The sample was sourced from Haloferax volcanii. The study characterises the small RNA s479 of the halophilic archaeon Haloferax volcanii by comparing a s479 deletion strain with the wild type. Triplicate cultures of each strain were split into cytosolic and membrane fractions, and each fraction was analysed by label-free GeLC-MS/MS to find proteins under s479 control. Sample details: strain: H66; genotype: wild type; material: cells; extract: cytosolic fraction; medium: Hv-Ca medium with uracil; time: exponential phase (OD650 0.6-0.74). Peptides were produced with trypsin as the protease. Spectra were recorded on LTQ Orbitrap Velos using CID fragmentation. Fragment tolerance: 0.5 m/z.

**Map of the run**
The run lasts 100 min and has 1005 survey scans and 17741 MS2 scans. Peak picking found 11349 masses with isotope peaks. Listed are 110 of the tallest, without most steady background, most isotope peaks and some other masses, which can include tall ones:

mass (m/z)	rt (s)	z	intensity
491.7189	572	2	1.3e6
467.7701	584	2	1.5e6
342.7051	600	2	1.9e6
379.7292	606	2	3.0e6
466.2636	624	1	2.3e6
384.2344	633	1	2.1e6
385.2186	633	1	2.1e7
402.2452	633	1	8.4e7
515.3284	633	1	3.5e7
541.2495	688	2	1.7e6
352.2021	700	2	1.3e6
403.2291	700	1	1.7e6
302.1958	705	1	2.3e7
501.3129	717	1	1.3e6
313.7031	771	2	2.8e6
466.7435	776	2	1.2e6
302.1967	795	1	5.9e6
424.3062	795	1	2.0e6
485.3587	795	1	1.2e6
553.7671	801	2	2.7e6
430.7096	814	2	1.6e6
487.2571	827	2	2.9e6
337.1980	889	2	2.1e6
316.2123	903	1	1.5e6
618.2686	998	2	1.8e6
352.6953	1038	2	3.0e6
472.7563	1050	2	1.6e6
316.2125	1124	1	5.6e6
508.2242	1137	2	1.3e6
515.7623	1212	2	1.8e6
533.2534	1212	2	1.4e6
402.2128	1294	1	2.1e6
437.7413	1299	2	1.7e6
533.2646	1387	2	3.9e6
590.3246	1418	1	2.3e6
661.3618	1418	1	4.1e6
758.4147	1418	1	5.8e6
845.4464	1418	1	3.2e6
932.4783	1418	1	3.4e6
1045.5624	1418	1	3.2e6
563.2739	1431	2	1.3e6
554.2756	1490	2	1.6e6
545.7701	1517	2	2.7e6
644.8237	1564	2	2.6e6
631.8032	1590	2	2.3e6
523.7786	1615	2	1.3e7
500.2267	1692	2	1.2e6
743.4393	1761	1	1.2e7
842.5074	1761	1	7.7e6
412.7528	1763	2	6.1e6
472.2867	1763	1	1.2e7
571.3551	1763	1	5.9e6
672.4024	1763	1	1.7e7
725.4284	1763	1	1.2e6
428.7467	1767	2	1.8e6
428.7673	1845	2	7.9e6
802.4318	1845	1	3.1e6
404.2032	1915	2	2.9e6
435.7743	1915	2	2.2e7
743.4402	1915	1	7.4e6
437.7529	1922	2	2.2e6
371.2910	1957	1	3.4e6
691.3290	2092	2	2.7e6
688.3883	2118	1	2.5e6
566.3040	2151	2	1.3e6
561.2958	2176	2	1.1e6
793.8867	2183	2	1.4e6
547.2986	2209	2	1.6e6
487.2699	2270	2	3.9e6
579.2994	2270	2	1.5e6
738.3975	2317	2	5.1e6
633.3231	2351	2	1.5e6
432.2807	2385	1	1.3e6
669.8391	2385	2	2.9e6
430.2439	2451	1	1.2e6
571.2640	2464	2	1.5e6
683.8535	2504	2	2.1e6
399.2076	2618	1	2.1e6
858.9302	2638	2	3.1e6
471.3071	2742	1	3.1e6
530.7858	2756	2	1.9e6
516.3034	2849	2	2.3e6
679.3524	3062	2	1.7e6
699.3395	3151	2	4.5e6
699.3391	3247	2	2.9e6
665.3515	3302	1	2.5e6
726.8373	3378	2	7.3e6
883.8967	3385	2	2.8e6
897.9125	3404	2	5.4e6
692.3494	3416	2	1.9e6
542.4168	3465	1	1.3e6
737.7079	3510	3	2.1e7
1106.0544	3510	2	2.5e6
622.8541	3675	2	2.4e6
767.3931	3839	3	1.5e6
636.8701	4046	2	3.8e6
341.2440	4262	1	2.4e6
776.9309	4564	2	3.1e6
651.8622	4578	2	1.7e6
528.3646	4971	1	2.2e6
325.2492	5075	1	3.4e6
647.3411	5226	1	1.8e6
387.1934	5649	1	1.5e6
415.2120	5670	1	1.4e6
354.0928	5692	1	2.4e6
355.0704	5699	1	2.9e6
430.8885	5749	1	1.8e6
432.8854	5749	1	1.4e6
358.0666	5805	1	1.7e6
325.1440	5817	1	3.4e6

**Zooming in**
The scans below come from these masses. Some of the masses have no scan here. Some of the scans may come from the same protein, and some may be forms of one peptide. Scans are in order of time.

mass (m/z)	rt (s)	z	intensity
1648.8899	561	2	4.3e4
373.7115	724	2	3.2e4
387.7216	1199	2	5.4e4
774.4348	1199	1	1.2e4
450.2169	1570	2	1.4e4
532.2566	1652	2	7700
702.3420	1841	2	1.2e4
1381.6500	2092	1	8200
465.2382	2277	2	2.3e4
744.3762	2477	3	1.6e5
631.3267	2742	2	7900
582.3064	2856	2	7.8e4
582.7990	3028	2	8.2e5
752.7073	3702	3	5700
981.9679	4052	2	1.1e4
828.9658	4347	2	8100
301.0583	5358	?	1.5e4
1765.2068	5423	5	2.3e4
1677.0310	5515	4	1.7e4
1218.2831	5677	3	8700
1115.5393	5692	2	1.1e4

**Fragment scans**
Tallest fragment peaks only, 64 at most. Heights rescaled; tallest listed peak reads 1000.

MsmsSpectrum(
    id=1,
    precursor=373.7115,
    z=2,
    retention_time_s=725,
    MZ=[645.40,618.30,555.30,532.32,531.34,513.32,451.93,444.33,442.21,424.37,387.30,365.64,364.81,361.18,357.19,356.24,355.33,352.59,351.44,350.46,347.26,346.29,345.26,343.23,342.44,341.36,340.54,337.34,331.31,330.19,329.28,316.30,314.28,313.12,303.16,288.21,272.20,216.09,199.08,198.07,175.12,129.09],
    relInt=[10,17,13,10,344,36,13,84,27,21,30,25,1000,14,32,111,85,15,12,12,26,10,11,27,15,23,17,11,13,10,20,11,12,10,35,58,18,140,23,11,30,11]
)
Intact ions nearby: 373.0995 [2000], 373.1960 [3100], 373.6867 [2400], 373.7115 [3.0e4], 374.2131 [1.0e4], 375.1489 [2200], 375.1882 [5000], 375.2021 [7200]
Call: TNSGVLR
Conf.: 0.99
Lower-ranked matches: none in contention
Protein: Twin-arginine translocation signal domain-containing protein (FQA18_03185, A0A6C0UTX0)
Annotated peaks:
- y(1), 175.12
- y(2), 288.21
- y(3), 387.30
- y(4), 444.33
- y(5), 531.34
- b(2), 216.09
- b(3), 303.16
- y(5)-H2O, 513.32
- b(2)-NH3, 199.08
- b(4)-NH3, 343.23
- b(5)-NH3, 442.21
- precursor-H2O^2, 364.81
- y(5) M+1, 532.32

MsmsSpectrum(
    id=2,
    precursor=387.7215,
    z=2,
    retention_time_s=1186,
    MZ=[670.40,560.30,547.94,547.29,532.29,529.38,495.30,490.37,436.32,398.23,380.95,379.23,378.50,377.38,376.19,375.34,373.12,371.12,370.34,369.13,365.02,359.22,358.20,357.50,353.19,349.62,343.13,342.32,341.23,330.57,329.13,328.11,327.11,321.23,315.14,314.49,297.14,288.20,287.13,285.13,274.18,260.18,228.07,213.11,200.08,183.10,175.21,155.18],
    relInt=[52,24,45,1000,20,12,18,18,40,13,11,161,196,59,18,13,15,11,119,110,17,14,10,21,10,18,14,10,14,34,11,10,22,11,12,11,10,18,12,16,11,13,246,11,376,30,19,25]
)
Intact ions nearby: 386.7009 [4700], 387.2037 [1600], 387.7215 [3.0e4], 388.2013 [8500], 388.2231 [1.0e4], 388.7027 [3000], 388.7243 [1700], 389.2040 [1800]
Call: NIGITEK
Conf.: 0.90
Lower-ranked matches: none in contention
Protein: Archaemetzincin (amzA, A0A384K825)
Annotated peaks:
- y(3), 377.38
- y(5), 547.29
- b(2), 228.07
- a(2), 200.08
- a(4), 370.34
- precursor-H2O^2, 378.50

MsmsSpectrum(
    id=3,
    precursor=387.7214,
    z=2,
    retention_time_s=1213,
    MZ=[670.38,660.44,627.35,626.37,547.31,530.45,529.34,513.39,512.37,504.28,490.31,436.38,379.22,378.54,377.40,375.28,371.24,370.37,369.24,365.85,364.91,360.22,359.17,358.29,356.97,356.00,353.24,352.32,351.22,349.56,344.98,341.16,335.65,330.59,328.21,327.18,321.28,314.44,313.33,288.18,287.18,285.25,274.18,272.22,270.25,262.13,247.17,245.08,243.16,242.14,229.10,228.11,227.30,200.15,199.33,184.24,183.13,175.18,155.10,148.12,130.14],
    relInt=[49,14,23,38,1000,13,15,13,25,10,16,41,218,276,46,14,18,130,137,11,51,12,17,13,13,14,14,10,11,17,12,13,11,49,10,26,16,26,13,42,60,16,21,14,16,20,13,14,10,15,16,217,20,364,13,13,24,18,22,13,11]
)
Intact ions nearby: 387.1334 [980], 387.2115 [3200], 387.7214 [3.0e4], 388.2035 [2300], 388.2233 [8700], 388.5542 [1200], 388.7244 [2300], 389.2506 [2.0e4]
The same precursor as scan 2 and at about the same time. Shared peaks include that scan's b(2), y(3) and y(5).
Call: NIGITEK
Conf.: 0.95
Lower-ranked matches: none in contention
Protein: Archaemetzincin (amzA, A0A384K825)
Annotated peaks:
- y(3), 377.40
- y(5), 547.31
- y(5)^2, 274.18
- b(2), 228.11
- a(2), 200.15
- precursor-H2O^2, 378.54

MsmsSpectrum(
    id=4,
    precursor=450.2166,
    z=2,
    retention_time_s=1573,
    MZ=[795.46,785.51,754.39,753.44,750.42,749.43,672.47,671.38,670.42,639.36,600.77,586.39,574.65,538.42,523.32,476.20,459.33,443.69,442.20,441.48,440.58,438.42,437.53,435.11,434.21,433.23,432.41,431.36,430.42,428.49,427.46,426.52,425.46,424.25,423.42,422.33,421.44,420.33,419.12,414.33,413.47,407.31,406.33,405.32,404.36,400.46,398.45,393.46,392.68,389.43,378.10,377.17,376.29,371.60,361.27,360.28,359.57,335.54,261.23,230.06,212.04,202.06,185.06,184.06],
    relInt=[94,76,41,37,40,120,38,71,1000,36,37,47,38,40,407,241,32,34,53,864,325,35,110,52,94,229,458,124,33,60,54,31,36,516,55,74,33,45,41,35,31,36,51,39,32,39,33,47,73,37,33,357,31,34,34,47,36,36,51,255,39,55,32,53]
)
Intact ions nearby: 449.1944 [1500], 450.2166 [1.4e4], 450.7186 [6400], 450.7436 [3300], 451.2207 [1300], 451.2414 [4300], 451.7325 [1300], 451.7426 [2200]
Call: NDFVYNK
Conf.: 0.99
Lower-ranked matches: none in contention
Protein: 4Fe-4S dicluster domain-containing protein (FQA18_00785, A0A558GFK1)
Annotated peaks:
- y(2), 261.23
- y(3), 424.25
- y(4), 523.32
- y(5), 670.42
- b(2), 230.06
- b(3), 377.17
- b(4), 476.20
- b(5), 639.36
- b(6), 753.44
- b(2)-H2O, 212.04
- a(2), 202.06
- precursor-H2O^2, 441.48
- b(3) M+1, 378.10
- y(5) M+1, 671.38

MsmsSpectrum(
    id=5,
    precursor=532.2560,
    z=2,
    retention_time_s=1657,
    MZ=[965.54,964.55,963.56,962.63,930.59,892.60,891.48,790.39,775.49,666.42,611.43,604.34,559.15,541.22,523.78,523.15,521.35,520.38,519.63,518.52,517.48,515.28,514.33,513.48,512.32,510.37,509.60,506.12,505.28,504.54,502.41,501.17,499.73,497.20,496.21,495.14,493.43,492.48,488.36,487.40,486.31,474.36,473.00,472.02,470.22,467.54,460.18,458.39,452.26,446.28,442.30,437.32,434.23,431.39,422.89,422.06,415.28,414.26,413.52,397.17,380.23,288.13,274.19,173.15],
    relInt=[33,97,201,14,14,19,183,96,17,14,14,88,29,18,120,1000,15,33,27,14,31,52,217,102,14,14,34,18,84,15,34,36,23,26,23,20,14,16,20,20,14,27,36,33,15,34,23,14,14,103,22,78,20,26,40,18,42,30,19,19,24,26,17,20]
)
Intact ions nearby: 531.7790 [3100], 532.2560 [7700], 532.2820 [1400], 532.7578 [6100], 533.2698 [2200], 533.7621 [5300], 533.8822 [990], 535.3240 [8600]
Call: TATWVADGDK
Conf.: 0.99
Lower-ranked matches: none in contention
Protein: Twin-arginine translocation signal domain-containing protein (FQA18_03185, A0A6C0UTX0)
Annotated peaks:
- y(4), 434.23
- y(5), 505.28
- y(6), 604.34
- y(7), 790.39
- y(8), 891.48
- y(8)^2, 446.28
- b(2), 173.15
- b(4), 460.18
- b(5), 559.15
- y(5)-H2O, 487.40
- b(4)-H2O, 442.30
- precursor-H2O^2, 523.15
- y(5) M+1, 506.12
- y(8) M+1, 892.60

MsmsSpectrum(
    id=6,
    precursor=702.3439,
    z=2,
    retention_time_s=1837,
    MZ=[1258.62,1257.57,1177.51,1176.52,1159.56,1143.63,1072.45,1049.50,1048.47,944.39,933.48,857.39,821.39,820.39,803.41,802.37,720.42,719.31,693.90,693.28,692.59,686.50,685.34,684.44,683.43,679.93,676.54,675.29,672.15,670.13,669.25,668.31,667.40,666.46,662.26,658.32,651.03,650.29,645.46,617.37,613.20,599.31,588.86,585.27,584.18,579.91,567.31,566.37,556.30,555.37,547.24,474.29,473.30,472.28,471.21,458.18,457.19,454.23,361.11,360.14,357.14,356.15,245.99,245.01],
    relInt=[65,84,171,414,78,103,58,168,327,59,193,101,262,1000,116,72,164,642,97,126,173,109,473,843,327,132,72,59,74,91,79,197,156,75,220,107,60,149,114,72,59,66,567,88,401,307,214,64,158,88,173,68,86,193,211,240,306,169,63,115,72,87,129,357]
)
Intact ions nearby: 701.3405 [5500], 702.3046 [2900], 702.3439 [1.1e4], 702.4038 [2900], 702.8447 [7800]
Call: NIQDITGDSQANK
Conf.: 0.99
Lower-ranked matches: none in contention
Protein: UbiA prenyltransferase family protein (JK351_08980, A0A8T5CNU5)
Annotated peaks:
- y(5), 547.24
- y(6), 662.26
- y(7), 719.31
- y(7)^2, 360.14
- y(8), 820.39
- y(9), 933.48
- y(10), 1048.47
- y(11), 1176.52
- y(11)^2, 588.86
- y(12)^2, 645.46
- b(3), 356.15
- b(4), 471.21
- b(5), 584.18
- b(8), 857.39
- b(9), 944.39
- b(10), 1072.45
- b(11), 1143.63
- b(12), 1257.57
- y(8)-H2O, 802.37
- y(8)-NH3, 803.41
- y(11)-NH3, 1159.56
- y(11)-H2O^2, 579.91
- b(4)-NH3, 454.23
- b(5)-H2O, 566.37
- b(5)-NH3, 567.31
- b(6)-H2O, 667.40
- b(6)-NH3, 668.31
- a(5), 556.30
- precursor-H2O^2, 693.28
- b(5) M+1, 585.27
- b(6)-NH3 M+1, 669.25
- y(7) M+1, 720.42
- y(8) M+1, 821.39
- y(10) M+1, 1049.50
- y(11) M+1, 1177.51
- b(12) M+1, 1258.62

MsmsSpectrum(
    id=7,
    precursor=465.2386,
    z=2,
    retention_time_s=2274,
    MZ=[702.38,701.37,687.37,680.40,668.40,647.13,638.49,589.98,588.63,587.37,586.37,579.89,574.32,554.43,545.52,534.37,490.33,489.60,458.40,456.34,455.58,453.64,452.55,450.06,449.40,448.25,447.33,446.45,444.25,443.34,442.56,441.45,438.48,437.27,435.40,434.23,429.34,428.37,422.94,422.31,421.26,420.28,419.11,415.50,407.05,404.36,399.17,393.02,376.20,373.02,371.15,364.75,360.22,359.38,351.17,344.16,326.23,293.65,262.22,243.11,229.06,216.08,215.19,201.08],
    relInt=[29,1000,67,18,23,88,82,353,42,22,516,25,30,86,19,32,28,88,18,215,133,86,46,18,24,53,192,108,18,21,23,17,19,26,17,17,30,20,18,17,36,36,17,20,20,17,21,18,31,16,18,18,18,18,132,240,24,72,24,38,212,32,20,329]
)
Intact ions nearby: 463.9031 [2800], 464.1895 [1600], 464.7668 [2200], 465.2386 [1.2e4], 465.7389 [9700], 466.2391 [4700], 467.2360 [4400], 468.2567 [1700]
Call: DIDPLNSR
Conf.: 0.99
Lower-ranked matches: none in contention
Protein: 4Fe-4S dicluster domain-containing protein (FQA18_00785, A0A558GFK1)
Annotated peaks:
- y(2), 262.22
- y(3), 376.20
- y(5), 586.37
- y(5)^2, 293.65
- y(6), 701.37
- y(6)^2, 351.17
- b(2), 229.06
- b(3), 344.16
- b(5), 554.43
- b(6), 668.40
- b(3)-H2O, 326.23
- a(2), 201.08
- precursor-H2O^2, 456.34
- y(5) M+1, 587.37
- y(6) M+1, 702.38

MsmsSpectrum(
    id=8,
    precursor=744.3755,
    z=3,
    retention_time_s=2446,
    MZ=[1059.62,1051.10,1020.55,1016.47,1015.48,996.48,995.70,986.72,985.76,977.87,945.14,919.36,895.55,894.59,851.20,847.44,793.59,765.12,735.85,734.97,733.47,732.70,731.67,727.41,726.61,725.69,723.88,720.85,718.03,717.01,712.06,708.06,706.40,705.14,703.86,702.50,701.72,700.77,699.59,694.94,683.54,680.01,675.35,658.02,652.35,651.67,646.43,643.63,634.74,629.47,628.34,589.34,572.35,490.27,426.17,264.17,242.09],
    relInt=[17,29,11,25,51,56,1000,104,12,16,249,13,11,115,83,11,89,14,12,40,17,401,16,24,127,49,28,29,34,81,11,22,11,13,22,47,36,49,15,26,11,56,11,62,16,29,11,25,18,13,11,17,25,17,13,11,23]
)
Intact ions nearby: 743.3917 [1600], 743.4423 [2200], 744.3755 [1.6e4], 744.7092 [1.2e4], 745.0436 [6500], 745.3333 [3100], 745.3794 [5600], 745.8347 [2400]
Call: LQTTSDGGITNKPAEEVLSDR
Conf.: 0.99
Lower-ranked matches: none in contention
Protein: Archaemetzincin (amzA, A0A384K825)
Annotated peaks:
- y(9), 1015.48
- y(12)^2, 680.01
- y(15)^2, 793.59
- y(16)^2, 851.20
- y(17)^2, 894.59
- y(18)^2, 945.14
- y(19)^2, 995.70
- b(2), 242.09
- y(19)-H2O^2, 986.72
- y(9) M+1, 1016.47

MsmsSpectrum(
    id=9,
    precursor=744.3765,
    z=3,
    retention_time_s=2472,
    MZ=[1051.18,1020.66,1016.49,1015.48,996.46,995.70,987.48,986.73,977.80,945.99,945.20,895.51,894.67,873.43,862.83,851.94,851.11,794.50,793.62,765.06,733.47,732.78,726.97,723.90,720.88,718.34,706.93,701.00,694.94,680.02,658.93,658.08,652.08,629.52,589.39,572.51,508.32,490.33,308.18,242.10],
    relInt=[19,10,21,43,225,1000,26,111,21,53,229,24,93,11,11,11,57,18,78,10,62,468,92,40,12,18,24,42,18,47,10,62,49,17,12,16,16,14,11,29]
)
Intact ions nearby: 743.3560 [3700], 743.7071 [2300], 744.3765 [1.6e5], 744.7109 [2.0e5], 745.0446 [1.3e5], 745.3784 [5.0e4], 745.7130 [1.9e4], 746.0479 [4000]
Same precursor as scan 8 and at about the same time. Shared peaks include that scan's b(2), y(9), y(12)^2, y(15)^2, y(16)^2, y(17)^2, y(18)^2 and y(19)^2.
Call: LQTTSDGGITNKPAEEVLSDR
Conf.: 0.99
Lower-ranked matches: none in contention
Protein: Archaemetzincin (amzA, A0A384K825)
Annotated peaks:
- y(9), 1015.48
- y(12)^2, 680.02
- y(15)^2, 793.62
- y(16)^2, 851.11
- y(17)^2, 894.67
- y(18)^2, 945.20
- y(19)^2, 995.70
- y(20)^3, 706.93
- b(2), 242.10
- y(19)-H2O^2, 986.73
- y(9) M+1, 1016.49

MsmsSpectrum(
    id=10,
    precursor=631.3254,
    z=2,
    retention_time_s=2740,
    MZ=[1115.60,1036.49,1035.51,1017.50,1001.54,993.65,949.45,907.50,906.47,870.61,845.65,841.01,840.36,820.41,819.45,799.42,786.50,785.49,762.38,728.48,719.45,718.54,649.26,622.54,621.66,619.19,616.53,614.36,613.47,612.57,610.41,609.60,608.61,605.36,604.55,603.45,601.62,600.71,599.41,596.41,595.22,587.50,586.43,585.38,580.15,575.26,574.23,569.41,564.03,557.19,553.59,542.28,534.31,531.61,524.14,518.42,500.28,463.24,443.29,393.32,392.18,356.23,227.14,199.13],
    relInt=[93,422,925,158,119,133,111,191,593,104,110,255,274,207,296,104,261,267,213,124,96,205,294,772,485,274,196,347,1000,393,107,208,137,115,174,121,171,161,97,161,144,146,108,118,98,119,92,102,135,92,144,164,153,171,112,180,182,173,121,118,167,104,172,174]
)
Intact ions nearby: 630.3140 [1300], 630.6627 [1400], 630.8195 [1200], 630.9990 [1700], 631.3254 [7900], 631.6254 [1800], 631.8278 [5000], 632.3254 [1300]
Call: LLESGLDAAMNK
Conf.: 0.99
Lower-ranked matches: none in contention
Protein: DUF502 domain-containing protein (JK351_07910, A0A8T5BZZ7)
Annotated peaks:
- y(3), 392.18
- y(4), 463.24
- y(5), 534.31
- y(6), 649.26
- y(7), 762.38
- y(8), 819.45
- y(9), 906.47
- y(10), 1035.51
- y(10)^2, 518.42
- b(2), 227.14
- b(3), 356.23
- b(4), 443.29
- b(5), 500.28
- b(6), 613.47
- b(7), 728.48
- b(8), 799.42
- b(9), 870.61
- b(10), 1001.54
- b(11), 1115.60
- y(10)-H2O, 1017.50
- a(2), 199.13
- precursor-H2O^2, 622.54
- b(6) M+1, 614.36
- y(9) M+1, 907.50
- y(10) M+1, 1036.49

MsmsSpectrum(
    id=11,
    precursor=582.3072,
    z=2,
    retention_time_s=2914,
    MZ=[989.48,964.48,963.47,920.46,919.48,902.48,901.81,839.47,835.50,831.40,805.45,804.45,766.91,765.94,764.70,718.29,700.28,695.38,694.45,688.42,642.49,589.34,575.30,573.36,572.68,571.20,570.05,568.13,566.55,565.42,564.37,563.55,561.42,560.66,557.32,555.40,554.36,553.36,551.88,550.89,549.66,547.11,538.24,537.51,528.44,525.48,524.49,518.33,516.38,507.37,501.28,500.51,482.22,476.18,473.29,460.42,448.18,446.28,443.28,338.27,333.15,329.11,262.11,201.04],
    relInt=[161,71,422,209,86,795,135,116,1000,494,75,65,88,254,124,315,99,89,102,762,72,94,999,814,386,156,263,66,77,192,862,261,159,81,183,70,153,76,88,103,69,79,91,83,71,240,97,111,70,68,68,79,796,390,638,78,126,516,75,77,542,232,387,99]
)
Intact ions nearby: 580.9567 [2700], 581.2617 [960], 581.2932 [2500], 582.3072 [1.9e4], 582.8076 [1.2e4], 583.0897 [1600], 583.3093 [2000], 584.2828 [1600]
Call: AEQFIELASR
Conf.: 0.99
Lower-ranked matches: none in contention
Protein: Archaemetzincin (amzA, A0A384K825)
Annotated peaks:
- y(2), 262.11
- y(3), 333.15
- y(4), 446.28
- y(5), 575.30
- y(6), 688.42
- y(7), 835.50
- y(8), 963.47
- y(8)^2, 482.22
- b(2), 201.04
- b(3), 329.11
- b(4), 476.18
- b(5), 589.34
- b(6), 718.29
- b(7), 831.40
- b(8), 902.48
- b(9), 989.48
- y(5)-H2O, 557.32
- b(6)-H2O, 700.28
- a(4), 448.18
- precursor-H2O^2, 573.36
- y(8) M+1, 964.48

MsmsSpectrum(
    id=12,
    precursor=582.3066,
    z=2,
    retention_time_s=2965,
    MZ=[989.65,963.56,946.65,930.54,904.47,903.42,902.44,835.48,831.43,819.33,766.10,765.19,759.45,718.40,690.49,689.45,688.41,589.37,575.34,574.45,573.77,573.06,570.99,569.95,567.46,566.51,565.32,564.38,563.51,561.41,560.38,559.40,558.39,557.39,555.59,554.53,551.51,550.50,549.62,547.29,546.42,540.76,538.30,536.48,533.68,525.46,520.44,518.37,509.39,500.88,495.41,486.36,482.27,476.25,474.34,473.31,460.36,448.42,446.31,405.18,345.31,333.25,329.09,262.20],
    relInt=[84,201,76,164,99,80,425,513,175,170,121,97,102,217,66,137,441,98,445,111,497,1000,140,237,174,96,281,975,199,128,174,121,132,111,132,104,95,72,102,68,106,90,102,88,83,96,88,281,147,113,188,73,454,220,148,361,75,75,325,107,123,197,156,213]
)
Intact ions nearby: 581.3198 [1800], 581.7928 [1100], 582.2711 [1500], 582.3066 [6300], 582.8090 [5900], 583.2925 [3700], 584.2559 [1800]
Same precursor as scan 11. The peaks in common include that scan's y(2), y(3), y(4), y(5), y(6), y(7), y(8) and y(8)^2.
Call: AEQFIELASR
Conf.: 0.99
Lower-ranked matches: none in contention
Protein: Archaemetzincin (amzA, A0A384K825)
Annotated peaks:
- y(2), 262.20
- y(3), 333.25
- y(4), 446.31
- y(5), 575.34
- y(6), 688.41
- y(7), 835.48
- y(8), 963.56
- y(8)^2, 482.27
- b(3), 329.09
- b(4), 476.25
- b(5), 589.37
- b(6), 718.40
- b(7), 831.43
- b(8), 902.44
- b(9), 989.65
- y(8)-NH3, 946.65
- a(4), 448.42
- precursor-H2O^2, 573.06
- y(6) M+1, 689.45
- b(8) M+1, 903.42

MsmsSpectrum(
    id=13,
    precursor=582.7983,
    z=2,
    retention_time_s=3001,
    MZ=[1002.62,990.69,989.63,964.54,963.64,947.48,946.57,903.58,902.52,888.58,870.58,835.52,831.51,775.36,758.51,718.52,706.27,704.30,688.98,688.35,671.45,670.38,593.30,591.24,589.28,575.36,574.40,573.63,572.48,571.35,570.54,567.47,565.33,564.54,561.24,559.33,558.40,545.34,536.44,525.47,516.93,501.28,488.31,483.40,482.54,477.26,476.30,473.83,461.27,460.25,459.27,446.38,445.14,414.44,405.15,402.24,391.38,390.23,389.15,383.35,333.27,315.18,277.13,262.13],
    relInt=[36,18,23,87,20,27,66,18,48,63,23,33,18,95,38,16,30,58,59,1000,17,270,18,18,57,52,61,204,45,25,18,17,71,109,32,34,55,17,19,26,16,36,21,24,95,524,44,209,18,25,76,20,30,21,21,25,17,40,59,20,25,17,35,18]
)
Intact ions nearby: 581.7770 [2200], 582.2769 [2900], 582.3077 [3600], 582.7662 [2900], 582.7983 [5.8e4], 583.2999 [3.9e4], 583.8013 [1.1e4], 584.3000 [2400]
Call: AEQFIELASR isolated at M+1
Conf.: 0.75
Lower-ranked matches: AEQ[Deamidated]FIELASR, probability 0.10
Deamidation and a 13C precursor both add about 1 Da.
Protein: Archaemetzincin (amzA, A0A384K825)
Annotated peaks under the best match:
- y(3), 333.27
- y(6), 688.35
- y(7), 835.52
- y(8)^2, 482.54
- b(4), 476.30
- b(5), 589.28
- b(7), 831.51
- b(8), 902.52
- b(9), 989.63
- y(5)-NH3, 558.40
- y(6)-H2O, 670.38
- y(8)-NH3, 946.57
- b(4)-NH3, 459.27
- b(5)-H2O, 571.35
- precursor-H2O^2, 573.63
- b(4)-NH3 M+1, 460.25
- b(8) M+1, 903.58
- y(8)-NH3 M+1, 947.48
- b(9) M+1, 990.69

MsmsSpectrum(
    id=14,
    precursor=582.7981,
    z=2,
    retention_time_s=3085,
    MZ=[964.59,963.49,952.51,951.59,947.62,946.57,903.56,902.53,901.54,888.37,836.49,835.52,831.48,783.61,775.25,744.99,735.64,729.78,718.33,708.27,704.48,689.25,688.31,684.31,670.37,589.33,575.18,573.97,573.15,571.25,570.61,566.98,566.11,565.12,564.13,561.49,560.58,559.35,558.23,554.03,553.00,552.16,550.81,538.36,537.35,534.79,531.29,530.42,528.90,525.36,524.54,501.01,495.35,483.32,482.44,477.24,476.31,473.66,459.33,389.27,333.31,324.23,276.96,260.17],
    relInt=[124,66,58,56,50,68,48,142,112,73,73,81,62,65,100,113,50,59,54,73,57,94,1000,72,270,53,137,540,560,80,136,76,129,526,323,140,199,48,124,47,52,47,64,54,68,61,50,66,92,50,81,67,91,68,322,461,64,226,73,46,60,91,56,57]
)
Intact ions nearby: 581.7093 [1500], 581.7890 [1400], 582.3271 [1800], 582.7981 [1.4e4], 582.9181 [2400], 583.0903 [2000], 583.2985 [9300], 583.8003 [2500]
Call: AEQ[Deamidated]FIELASR
Conf.: 0.45
Lower-ranked matches: AEQFIELASR isolated at M+1, probability 0.40
Protein: Archaemetzincin (amzA, A0A384K825)
Annotated peaks under the best match:
- y(3), 333.31
- y(6), 688.31
- y(7), 835.52
- y(8), 964.59
- b(4), 477.24
- y(6)-H2O, 670.37
- y(8)-H2O, 946.57
- b(4)-H2O, 459.33
- y(6) M+1, 689.25

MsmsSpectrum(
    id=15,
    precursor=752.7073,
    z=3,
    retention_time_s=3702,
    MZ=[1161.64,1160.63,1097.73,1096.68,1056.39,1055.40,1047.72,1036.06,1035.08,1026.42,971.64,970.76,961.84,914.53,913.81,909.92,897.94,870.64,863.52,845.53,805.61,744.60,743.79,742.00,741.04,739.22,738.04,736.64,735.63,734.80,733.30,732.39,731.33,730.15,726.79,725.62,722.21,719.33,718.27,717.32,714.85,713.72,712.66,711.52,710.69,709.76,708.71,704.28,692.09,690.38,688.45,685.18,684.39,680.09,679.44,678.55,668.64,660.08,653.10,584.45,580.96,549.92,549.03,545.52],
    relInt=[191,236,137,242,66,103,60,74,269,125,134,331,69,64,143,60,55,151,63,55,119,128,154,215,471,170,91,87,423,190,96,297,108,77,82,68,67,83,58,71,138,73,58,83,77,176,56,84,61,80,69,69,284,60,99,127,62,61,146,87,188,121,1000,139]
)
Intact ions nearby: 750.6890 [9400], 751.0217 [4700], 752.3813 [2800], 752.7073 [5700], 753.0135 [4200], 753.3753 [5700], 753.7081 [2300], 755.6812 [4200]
Call: SPEEFSGEILAPPGLQETAQR
Conf.: 0.90
Lower-ranked matches: none in contention
Protein: Putative thiosulfate sulfurtransferase (tssA, D4GYM0)
Annotated peaks:
- y(6), 732.39
- y(7), 845.53
- y(10), 1096.68
- y(10)^2, 549.03
- y(11)^2, 584.45
- b(8), 863.52
- b(10)^2, 545.52
- b(11), 1160.63
- b(11)^2, 580.96
- y(6) M+1, 733.30
- y(10) M+1, 1097.73
- b(11) M+1, 1161.64

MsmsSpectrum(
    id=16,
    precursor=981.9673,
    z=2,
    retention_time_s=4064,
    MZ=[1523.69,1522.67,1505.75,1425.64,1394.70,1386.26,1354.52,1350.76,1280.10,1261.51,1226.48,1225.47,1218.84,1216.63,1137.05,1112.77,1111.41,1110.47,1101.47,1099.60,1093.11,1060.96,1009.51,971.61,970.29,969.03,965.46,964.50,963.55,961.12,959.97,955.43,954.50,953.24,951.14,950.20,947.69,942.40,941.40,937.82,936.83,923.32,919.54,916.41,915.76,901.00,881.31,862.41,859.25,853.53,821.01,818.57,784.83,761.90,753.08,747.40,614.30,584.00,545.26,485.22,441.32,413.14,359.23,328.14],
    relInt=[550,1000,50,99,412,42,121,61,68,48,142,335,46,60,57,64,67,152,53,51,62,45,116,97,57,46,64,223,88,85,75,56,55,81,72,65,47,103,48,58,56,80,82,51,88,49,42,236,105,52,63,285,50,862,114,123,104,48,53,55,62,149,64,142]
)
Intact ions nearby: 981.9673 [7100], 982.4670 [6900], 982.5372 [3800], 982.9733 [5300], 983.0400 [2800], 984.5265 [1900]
Call: VLDLPAEDTFDSDADALR
Conf.: 0.99
Lower-ranked matches: none in contention
Protein: Large ribosomal subunit protein uL3 (rpl3, A0A6C0UVN8)
Annotated peaks:
- y(3), 359.23
- y(5), 545.26
- y(7), 747.40
- y(8), 862.41
- y(9), 1009.51
- y(10), 1110.47
- y(11), 1225.47
- y(12), 1354.52
- y(13), 1425.64
- y(14), 1522.67
- y(14)^2, 761.90
- y(15)^2, 818.57
- b(3), 328.14
- b(4), 441.32
- b(8), 853.53
- b(9), 954.50
- b(10), 1101.47
- b(11), 1216.63
- y(14)-H2O^2, 753.08
- a(4), 413.14
- y(10) M+1, 1111.41
- y(11) M+1, 1226.48
- y(14) M+1, 1523.69

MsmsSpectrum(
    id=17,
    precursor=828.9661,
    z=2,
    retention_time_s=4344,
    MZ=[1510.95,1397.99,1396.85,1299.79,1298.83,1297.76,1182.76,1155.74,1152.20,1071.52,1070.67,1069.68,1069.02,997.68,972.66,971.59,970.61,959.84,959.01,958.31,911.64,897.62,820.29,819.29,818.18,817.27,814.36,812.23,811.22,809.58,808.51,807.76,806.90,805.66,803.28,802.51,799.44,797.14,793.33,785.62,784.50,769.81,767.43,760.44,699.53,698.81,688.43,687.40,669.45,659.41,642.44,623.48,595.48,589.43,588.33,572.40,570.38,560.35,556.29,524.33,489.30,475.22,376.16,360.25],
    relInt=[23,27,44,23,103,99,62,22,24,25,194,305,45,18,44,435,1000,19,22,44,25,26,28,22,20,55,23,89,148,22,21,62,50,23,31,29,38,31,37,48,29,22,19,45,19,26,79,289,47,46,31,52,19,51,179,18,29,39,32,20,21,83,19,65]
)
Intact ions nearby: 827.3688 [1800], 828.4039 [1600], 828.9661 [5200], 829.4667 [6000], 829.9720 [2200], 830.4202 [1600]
Call: M[Oxidation]LVDIVPIGDISAAVK
Conf.: 0.99
Lower-ranked matches: none in contention
Protein: Archaemetzincin (amzA, A0A384K825)
Annotated peaks:
- y(8), 760.44
- y(10), 970.61
- y(11), 1069.68
- y(13), 1297.76
- y(14), 1396.85
- b(3), 360.25
- b(6), 687.40
- b(7), 784.50
- b(8), 897.62
- b(15), 1510.95
- b(6)-H2O, 669.45
- a(5), 560.35
- a(6), 659.41
- b(4) or y(5), 475.22
- b(5) or y(6), 588.33
- b(6) M+1, 688.43
- y(10) M+1, 971.59
- y(11) M+1, 1070.67
- y(14) M+1, 1397.99

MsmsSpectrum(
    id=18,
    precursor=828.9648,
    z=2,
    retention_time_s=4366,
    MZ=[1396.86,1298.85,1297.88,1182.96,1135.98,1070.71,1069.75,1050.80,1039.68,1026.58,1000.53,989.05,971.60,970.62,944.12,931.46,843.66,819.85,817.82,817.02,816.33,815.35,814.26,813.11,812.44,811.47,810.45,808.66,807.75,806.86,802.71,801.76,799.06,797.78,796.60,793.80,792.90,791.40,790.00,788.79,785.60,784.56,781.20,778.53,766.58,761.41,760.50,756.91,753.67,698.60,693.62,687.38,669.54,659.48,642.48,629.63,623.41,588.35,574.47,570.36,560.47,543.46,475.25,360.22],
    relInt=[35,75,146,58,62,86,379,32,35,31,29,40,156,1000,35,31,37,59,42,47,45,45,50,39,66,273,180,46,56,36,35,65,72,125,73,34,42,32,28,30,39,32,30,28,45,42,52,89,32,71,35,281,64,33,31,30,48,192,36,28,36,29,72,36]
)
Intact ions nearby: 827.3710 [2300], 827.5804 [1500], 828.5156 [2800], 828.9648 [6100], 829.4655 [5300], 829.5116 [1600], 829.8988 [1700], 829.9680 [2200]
The same precursor as scan 17 and at about the same time. Recurring here: scan 17's b(3), b(6), b(7), y(8), y(10), y(11), y(13) and y(14).
Call: M[Oxidation]LVDIVPIGDISAAVK
Conf.: 0.99
Lower-ranked matches: none in contention
Protein: Archaemetzincin (amzA, A0A384K825)
Annotated peaks:
- y(8), 760.50
- y(10), 970.62
- y(11), 1069.75
- y(13), 1297.88
- y(14), 1396.86
- b(3), 360.22
- b(6), 687.38
- b(7), 784.56
- b(6)-H2O, 669.54
- b(7)-H2O, 766.58
- a(5), 560.47
- a(6), 659.48
- b(5) or y(6), 588.35
- y(10) M+1, 971.60
- y(11) M+1, 1070.71
- y(13) M+1, 1298.85

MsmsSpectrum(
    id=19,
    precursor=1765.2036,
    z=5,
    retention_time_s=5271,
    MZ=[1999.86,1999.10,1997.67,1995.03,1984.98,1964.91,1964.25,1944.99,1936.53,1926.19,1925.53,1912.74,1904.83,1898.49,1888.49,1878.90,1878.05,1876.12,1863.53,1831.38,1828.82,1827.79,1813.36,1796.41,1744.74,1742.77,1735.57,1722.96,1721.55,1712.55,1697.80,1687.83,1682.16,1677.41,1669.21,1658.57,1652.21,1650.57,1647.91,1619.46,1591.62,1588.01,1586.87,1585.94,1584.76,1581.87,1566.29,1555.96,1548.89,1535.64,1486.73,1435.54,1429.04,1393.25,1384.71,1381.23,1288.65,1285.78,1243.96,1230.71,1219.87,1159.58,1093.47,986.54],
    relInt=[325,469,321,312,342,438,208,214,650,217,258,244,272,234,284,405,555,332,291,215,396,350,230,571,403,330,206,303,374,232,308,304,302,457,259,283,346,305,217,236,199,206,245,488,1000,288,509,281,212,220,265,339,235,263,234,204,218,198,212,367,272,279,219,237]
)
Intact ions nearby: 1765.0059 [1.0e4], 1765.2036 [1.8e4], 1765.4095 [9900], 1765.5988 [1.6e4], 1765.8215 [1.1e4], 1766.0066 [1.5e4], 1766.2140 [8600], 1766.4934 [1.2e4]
Call: none found

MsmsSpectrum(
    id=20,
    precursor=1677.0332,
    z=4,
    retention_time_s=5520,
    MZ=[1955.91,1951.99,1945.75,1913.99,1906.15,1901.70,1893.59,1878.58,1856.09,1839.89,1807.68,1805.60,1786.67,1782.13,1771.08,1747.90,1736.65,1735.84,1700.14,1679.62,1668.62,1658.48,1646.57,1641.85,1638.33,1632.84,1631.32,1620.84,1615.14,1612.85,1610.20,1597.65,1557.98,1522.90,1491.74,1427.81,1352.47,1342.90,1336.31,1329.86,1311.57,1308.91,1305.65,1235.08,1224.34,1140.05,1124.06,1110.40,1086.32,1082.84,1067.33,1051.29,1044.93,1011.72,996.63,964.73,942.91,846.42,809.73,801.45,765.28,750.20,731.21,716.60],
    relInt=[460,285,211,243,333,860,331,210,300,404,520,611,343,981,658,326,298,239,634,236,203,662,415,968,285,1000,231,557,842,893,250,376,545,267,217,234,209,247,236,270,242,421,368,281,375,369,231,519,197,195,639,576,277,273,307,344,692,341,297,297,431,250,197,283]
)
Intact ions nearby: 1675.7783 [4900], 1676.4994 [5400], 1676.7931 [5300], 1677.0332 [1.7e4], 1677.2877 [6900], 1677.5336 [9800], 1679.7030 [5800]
Call: unidentified

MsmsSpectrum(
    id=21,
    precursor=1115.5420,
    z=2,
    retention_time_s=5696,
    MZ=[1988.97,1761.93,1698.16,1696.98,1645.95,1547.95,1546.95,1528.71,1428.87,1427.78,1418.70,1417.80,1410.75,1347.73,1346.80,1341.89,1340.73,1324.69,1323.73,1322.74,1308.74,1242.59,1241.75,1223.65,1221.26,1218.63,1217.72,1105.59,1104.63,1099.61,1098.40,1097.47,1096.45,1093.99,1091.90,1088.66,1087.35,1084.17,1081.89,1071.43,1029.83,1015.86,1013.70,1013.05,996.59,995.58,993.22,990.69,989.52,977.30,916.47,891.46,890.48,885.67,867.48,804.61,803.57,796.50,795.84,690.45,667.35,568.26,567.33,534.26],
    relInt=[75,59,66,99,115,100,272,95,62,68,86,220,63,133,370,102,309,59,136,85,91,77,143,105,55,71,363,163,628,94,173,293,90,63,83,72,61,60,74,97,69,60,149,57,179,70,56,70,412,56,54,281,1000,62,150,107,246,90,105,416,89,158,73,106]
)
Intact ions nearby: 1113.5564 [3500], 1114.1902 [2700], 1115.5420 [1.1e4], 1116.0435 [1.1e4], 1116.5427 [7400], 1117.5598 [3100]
Call: QLDLDVEAEIDVSLGVDDER
Conf.: 0.99
Lower-ranked matches: none in contention
Protein: Isoleucine--tRNA ligase (ileS, A0A8T5C1Z4)
Annotated peaks:
- y(4), 534.26
- y(6), 690.45
- y(7), 803.57
- y(8), 890.48
- y(9), 989.52
- y(10), 1104.63
- y(11), 1217.72
- y(12), 1346.80
- y(13), 1417.80
- y(14), 1546.95
- y(15), 1645.95
- y(18), 1988.97
- b(9), 1013.70
- b(11), 1241.75
- b(12), 1340.73
- b(13), 1427.78
- b(16), 1696.98
- b(5)-H2O, 567.33
- b(5)-NH3, 568.26
- b(6)-NH3, 667.35
- b(7)-NH3, 796.50
- b(8)-NH3, 867.48
- b(9)-H2O, 995.58
- b(9)-NH3, 996.59
- b(11)-H2O, 1223.65
- b(12)-H2O, 1322.74
- b(12)-NH3, 1323.73
- b(13)-NH3, 1410.75
- y(7) M+1, 804.61
- y(8) M+1, 891.46
- y(9) M+1, 990.69
- y(10) M+1, 1105.59
- y(11) M+1, 1218.63
- b(11) M+1, 1242.59
- b(12)-NH3 M+1, 1324.69
- b(12) M+1, 1341.89
- y(12) M+1, 1347.73
- y(13) M+1, 1418.70
- b(13) M+1, 1428.87
- y(14) M+1, 1547.95
- b(16) M+1, 1698.16

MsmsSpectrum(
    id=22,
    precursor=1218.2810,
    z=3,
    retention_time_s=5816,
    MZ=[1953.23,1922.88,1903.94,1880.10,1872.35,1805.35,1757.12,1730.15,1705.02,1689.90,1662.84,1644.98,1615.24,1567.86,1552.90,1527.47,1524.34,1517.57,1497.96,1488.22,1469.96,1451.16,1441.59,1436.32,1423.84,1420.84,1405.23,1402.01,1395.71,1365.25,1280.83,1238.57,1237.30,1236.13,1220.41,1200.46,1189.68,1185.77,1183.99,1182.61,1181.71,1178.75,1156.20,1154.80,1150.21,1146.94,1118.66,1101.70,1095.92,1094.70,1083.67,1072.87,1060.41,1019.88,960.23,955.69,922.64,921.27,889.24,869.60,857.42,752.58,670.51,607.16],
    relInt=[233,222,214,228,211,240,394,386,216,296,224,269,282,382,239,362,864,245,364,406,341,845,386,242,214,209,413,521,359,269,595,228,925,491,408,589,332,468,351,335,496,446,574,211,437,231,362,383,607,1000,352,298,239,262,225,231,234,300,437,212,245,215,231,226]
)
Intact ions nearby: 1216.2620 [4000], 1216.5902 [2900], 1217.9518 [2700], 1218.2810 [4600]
Call: no peptide assigned

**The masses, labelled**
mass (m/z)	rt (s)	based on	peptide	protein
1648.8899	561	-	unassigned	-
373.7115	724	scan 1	TNSGVLR	Twin-arginine translocation signal domain-containing protein (A0A6C0UTX0)
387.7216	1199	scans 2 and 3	NIGITEK	amzA
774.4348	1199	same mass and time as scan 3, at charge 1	NIGITEK	amzA
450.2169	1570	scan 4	NDFVYNK	4Fe-4S dicluster domain-containing protein (A0A558GFK1)
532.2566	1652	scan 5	TATWVADGDK	Twin-arginine translocation signal domain-containing protein (A0A6C0UTX0)
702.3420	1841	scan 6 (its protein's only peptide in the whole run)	NIQDITGDSQANK	UbiA prenyltransferase family protein (A0A8T5CNU5) (rests on one peptide)
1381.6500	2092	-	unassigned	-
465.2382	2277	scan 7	DIDPLNSR	4Fe-4S dicluster domain-containing protein (A0A558GFK1)
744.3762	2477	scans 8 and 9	LQTTSDGGITNKPAEEVLSDR	amzA
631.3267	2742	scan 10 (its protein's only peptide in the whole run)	LLESGLDAAMNK	DUF502 domain-containing protein (A0A8T5BZZ7) (rests on one peptide)
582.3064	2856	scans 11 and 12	AEQFIELASR	amzA
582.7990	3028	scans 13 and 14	AEQFIELASR isolated at M+1 (uncertain)	amzA
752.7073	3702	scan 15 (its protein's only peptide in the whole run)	SPEEFSGEILAPPGLQETAQR	tssA (rests on one peptide)
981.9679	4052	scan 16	VLDLPAEDTFDSDADALR	rpl3
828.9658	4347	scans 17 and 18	M[Oxidation]LVDIVPIGDISAAVK	amzA
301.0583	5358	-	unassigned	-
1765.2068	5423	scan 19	unassigned	-
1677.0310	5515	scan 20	unassigned	-
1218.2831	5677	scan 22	unassigned	-
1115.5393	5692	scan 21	QLDLDVEAEIDVSLGVDDER	ileS

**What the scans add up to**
- Scans 1 and 5: 2 peptides of Twin-arginine translocation signal domain-containing protein (FQA18_03185, A0A6C0UTX0). These scans cover residues 67-73 and 99-108 of its 202 residues.
- Scans 2, 3, 8, 9, 11, 12, 13, 14, 17 and 18: 4 peptides of Archaemetzincin (amzA, A0A384K825). These scans cover residues 1-16, 53-62, 69-75 and 103-123 of its 173 residues.
- Scans 4 and 7: 2 peptides of 4Fe-4S dicluster domain-containing protein (FQA18_00785, A0A558GFK1). These scans cover residues 111-117 and 128-135 of its 153 residues.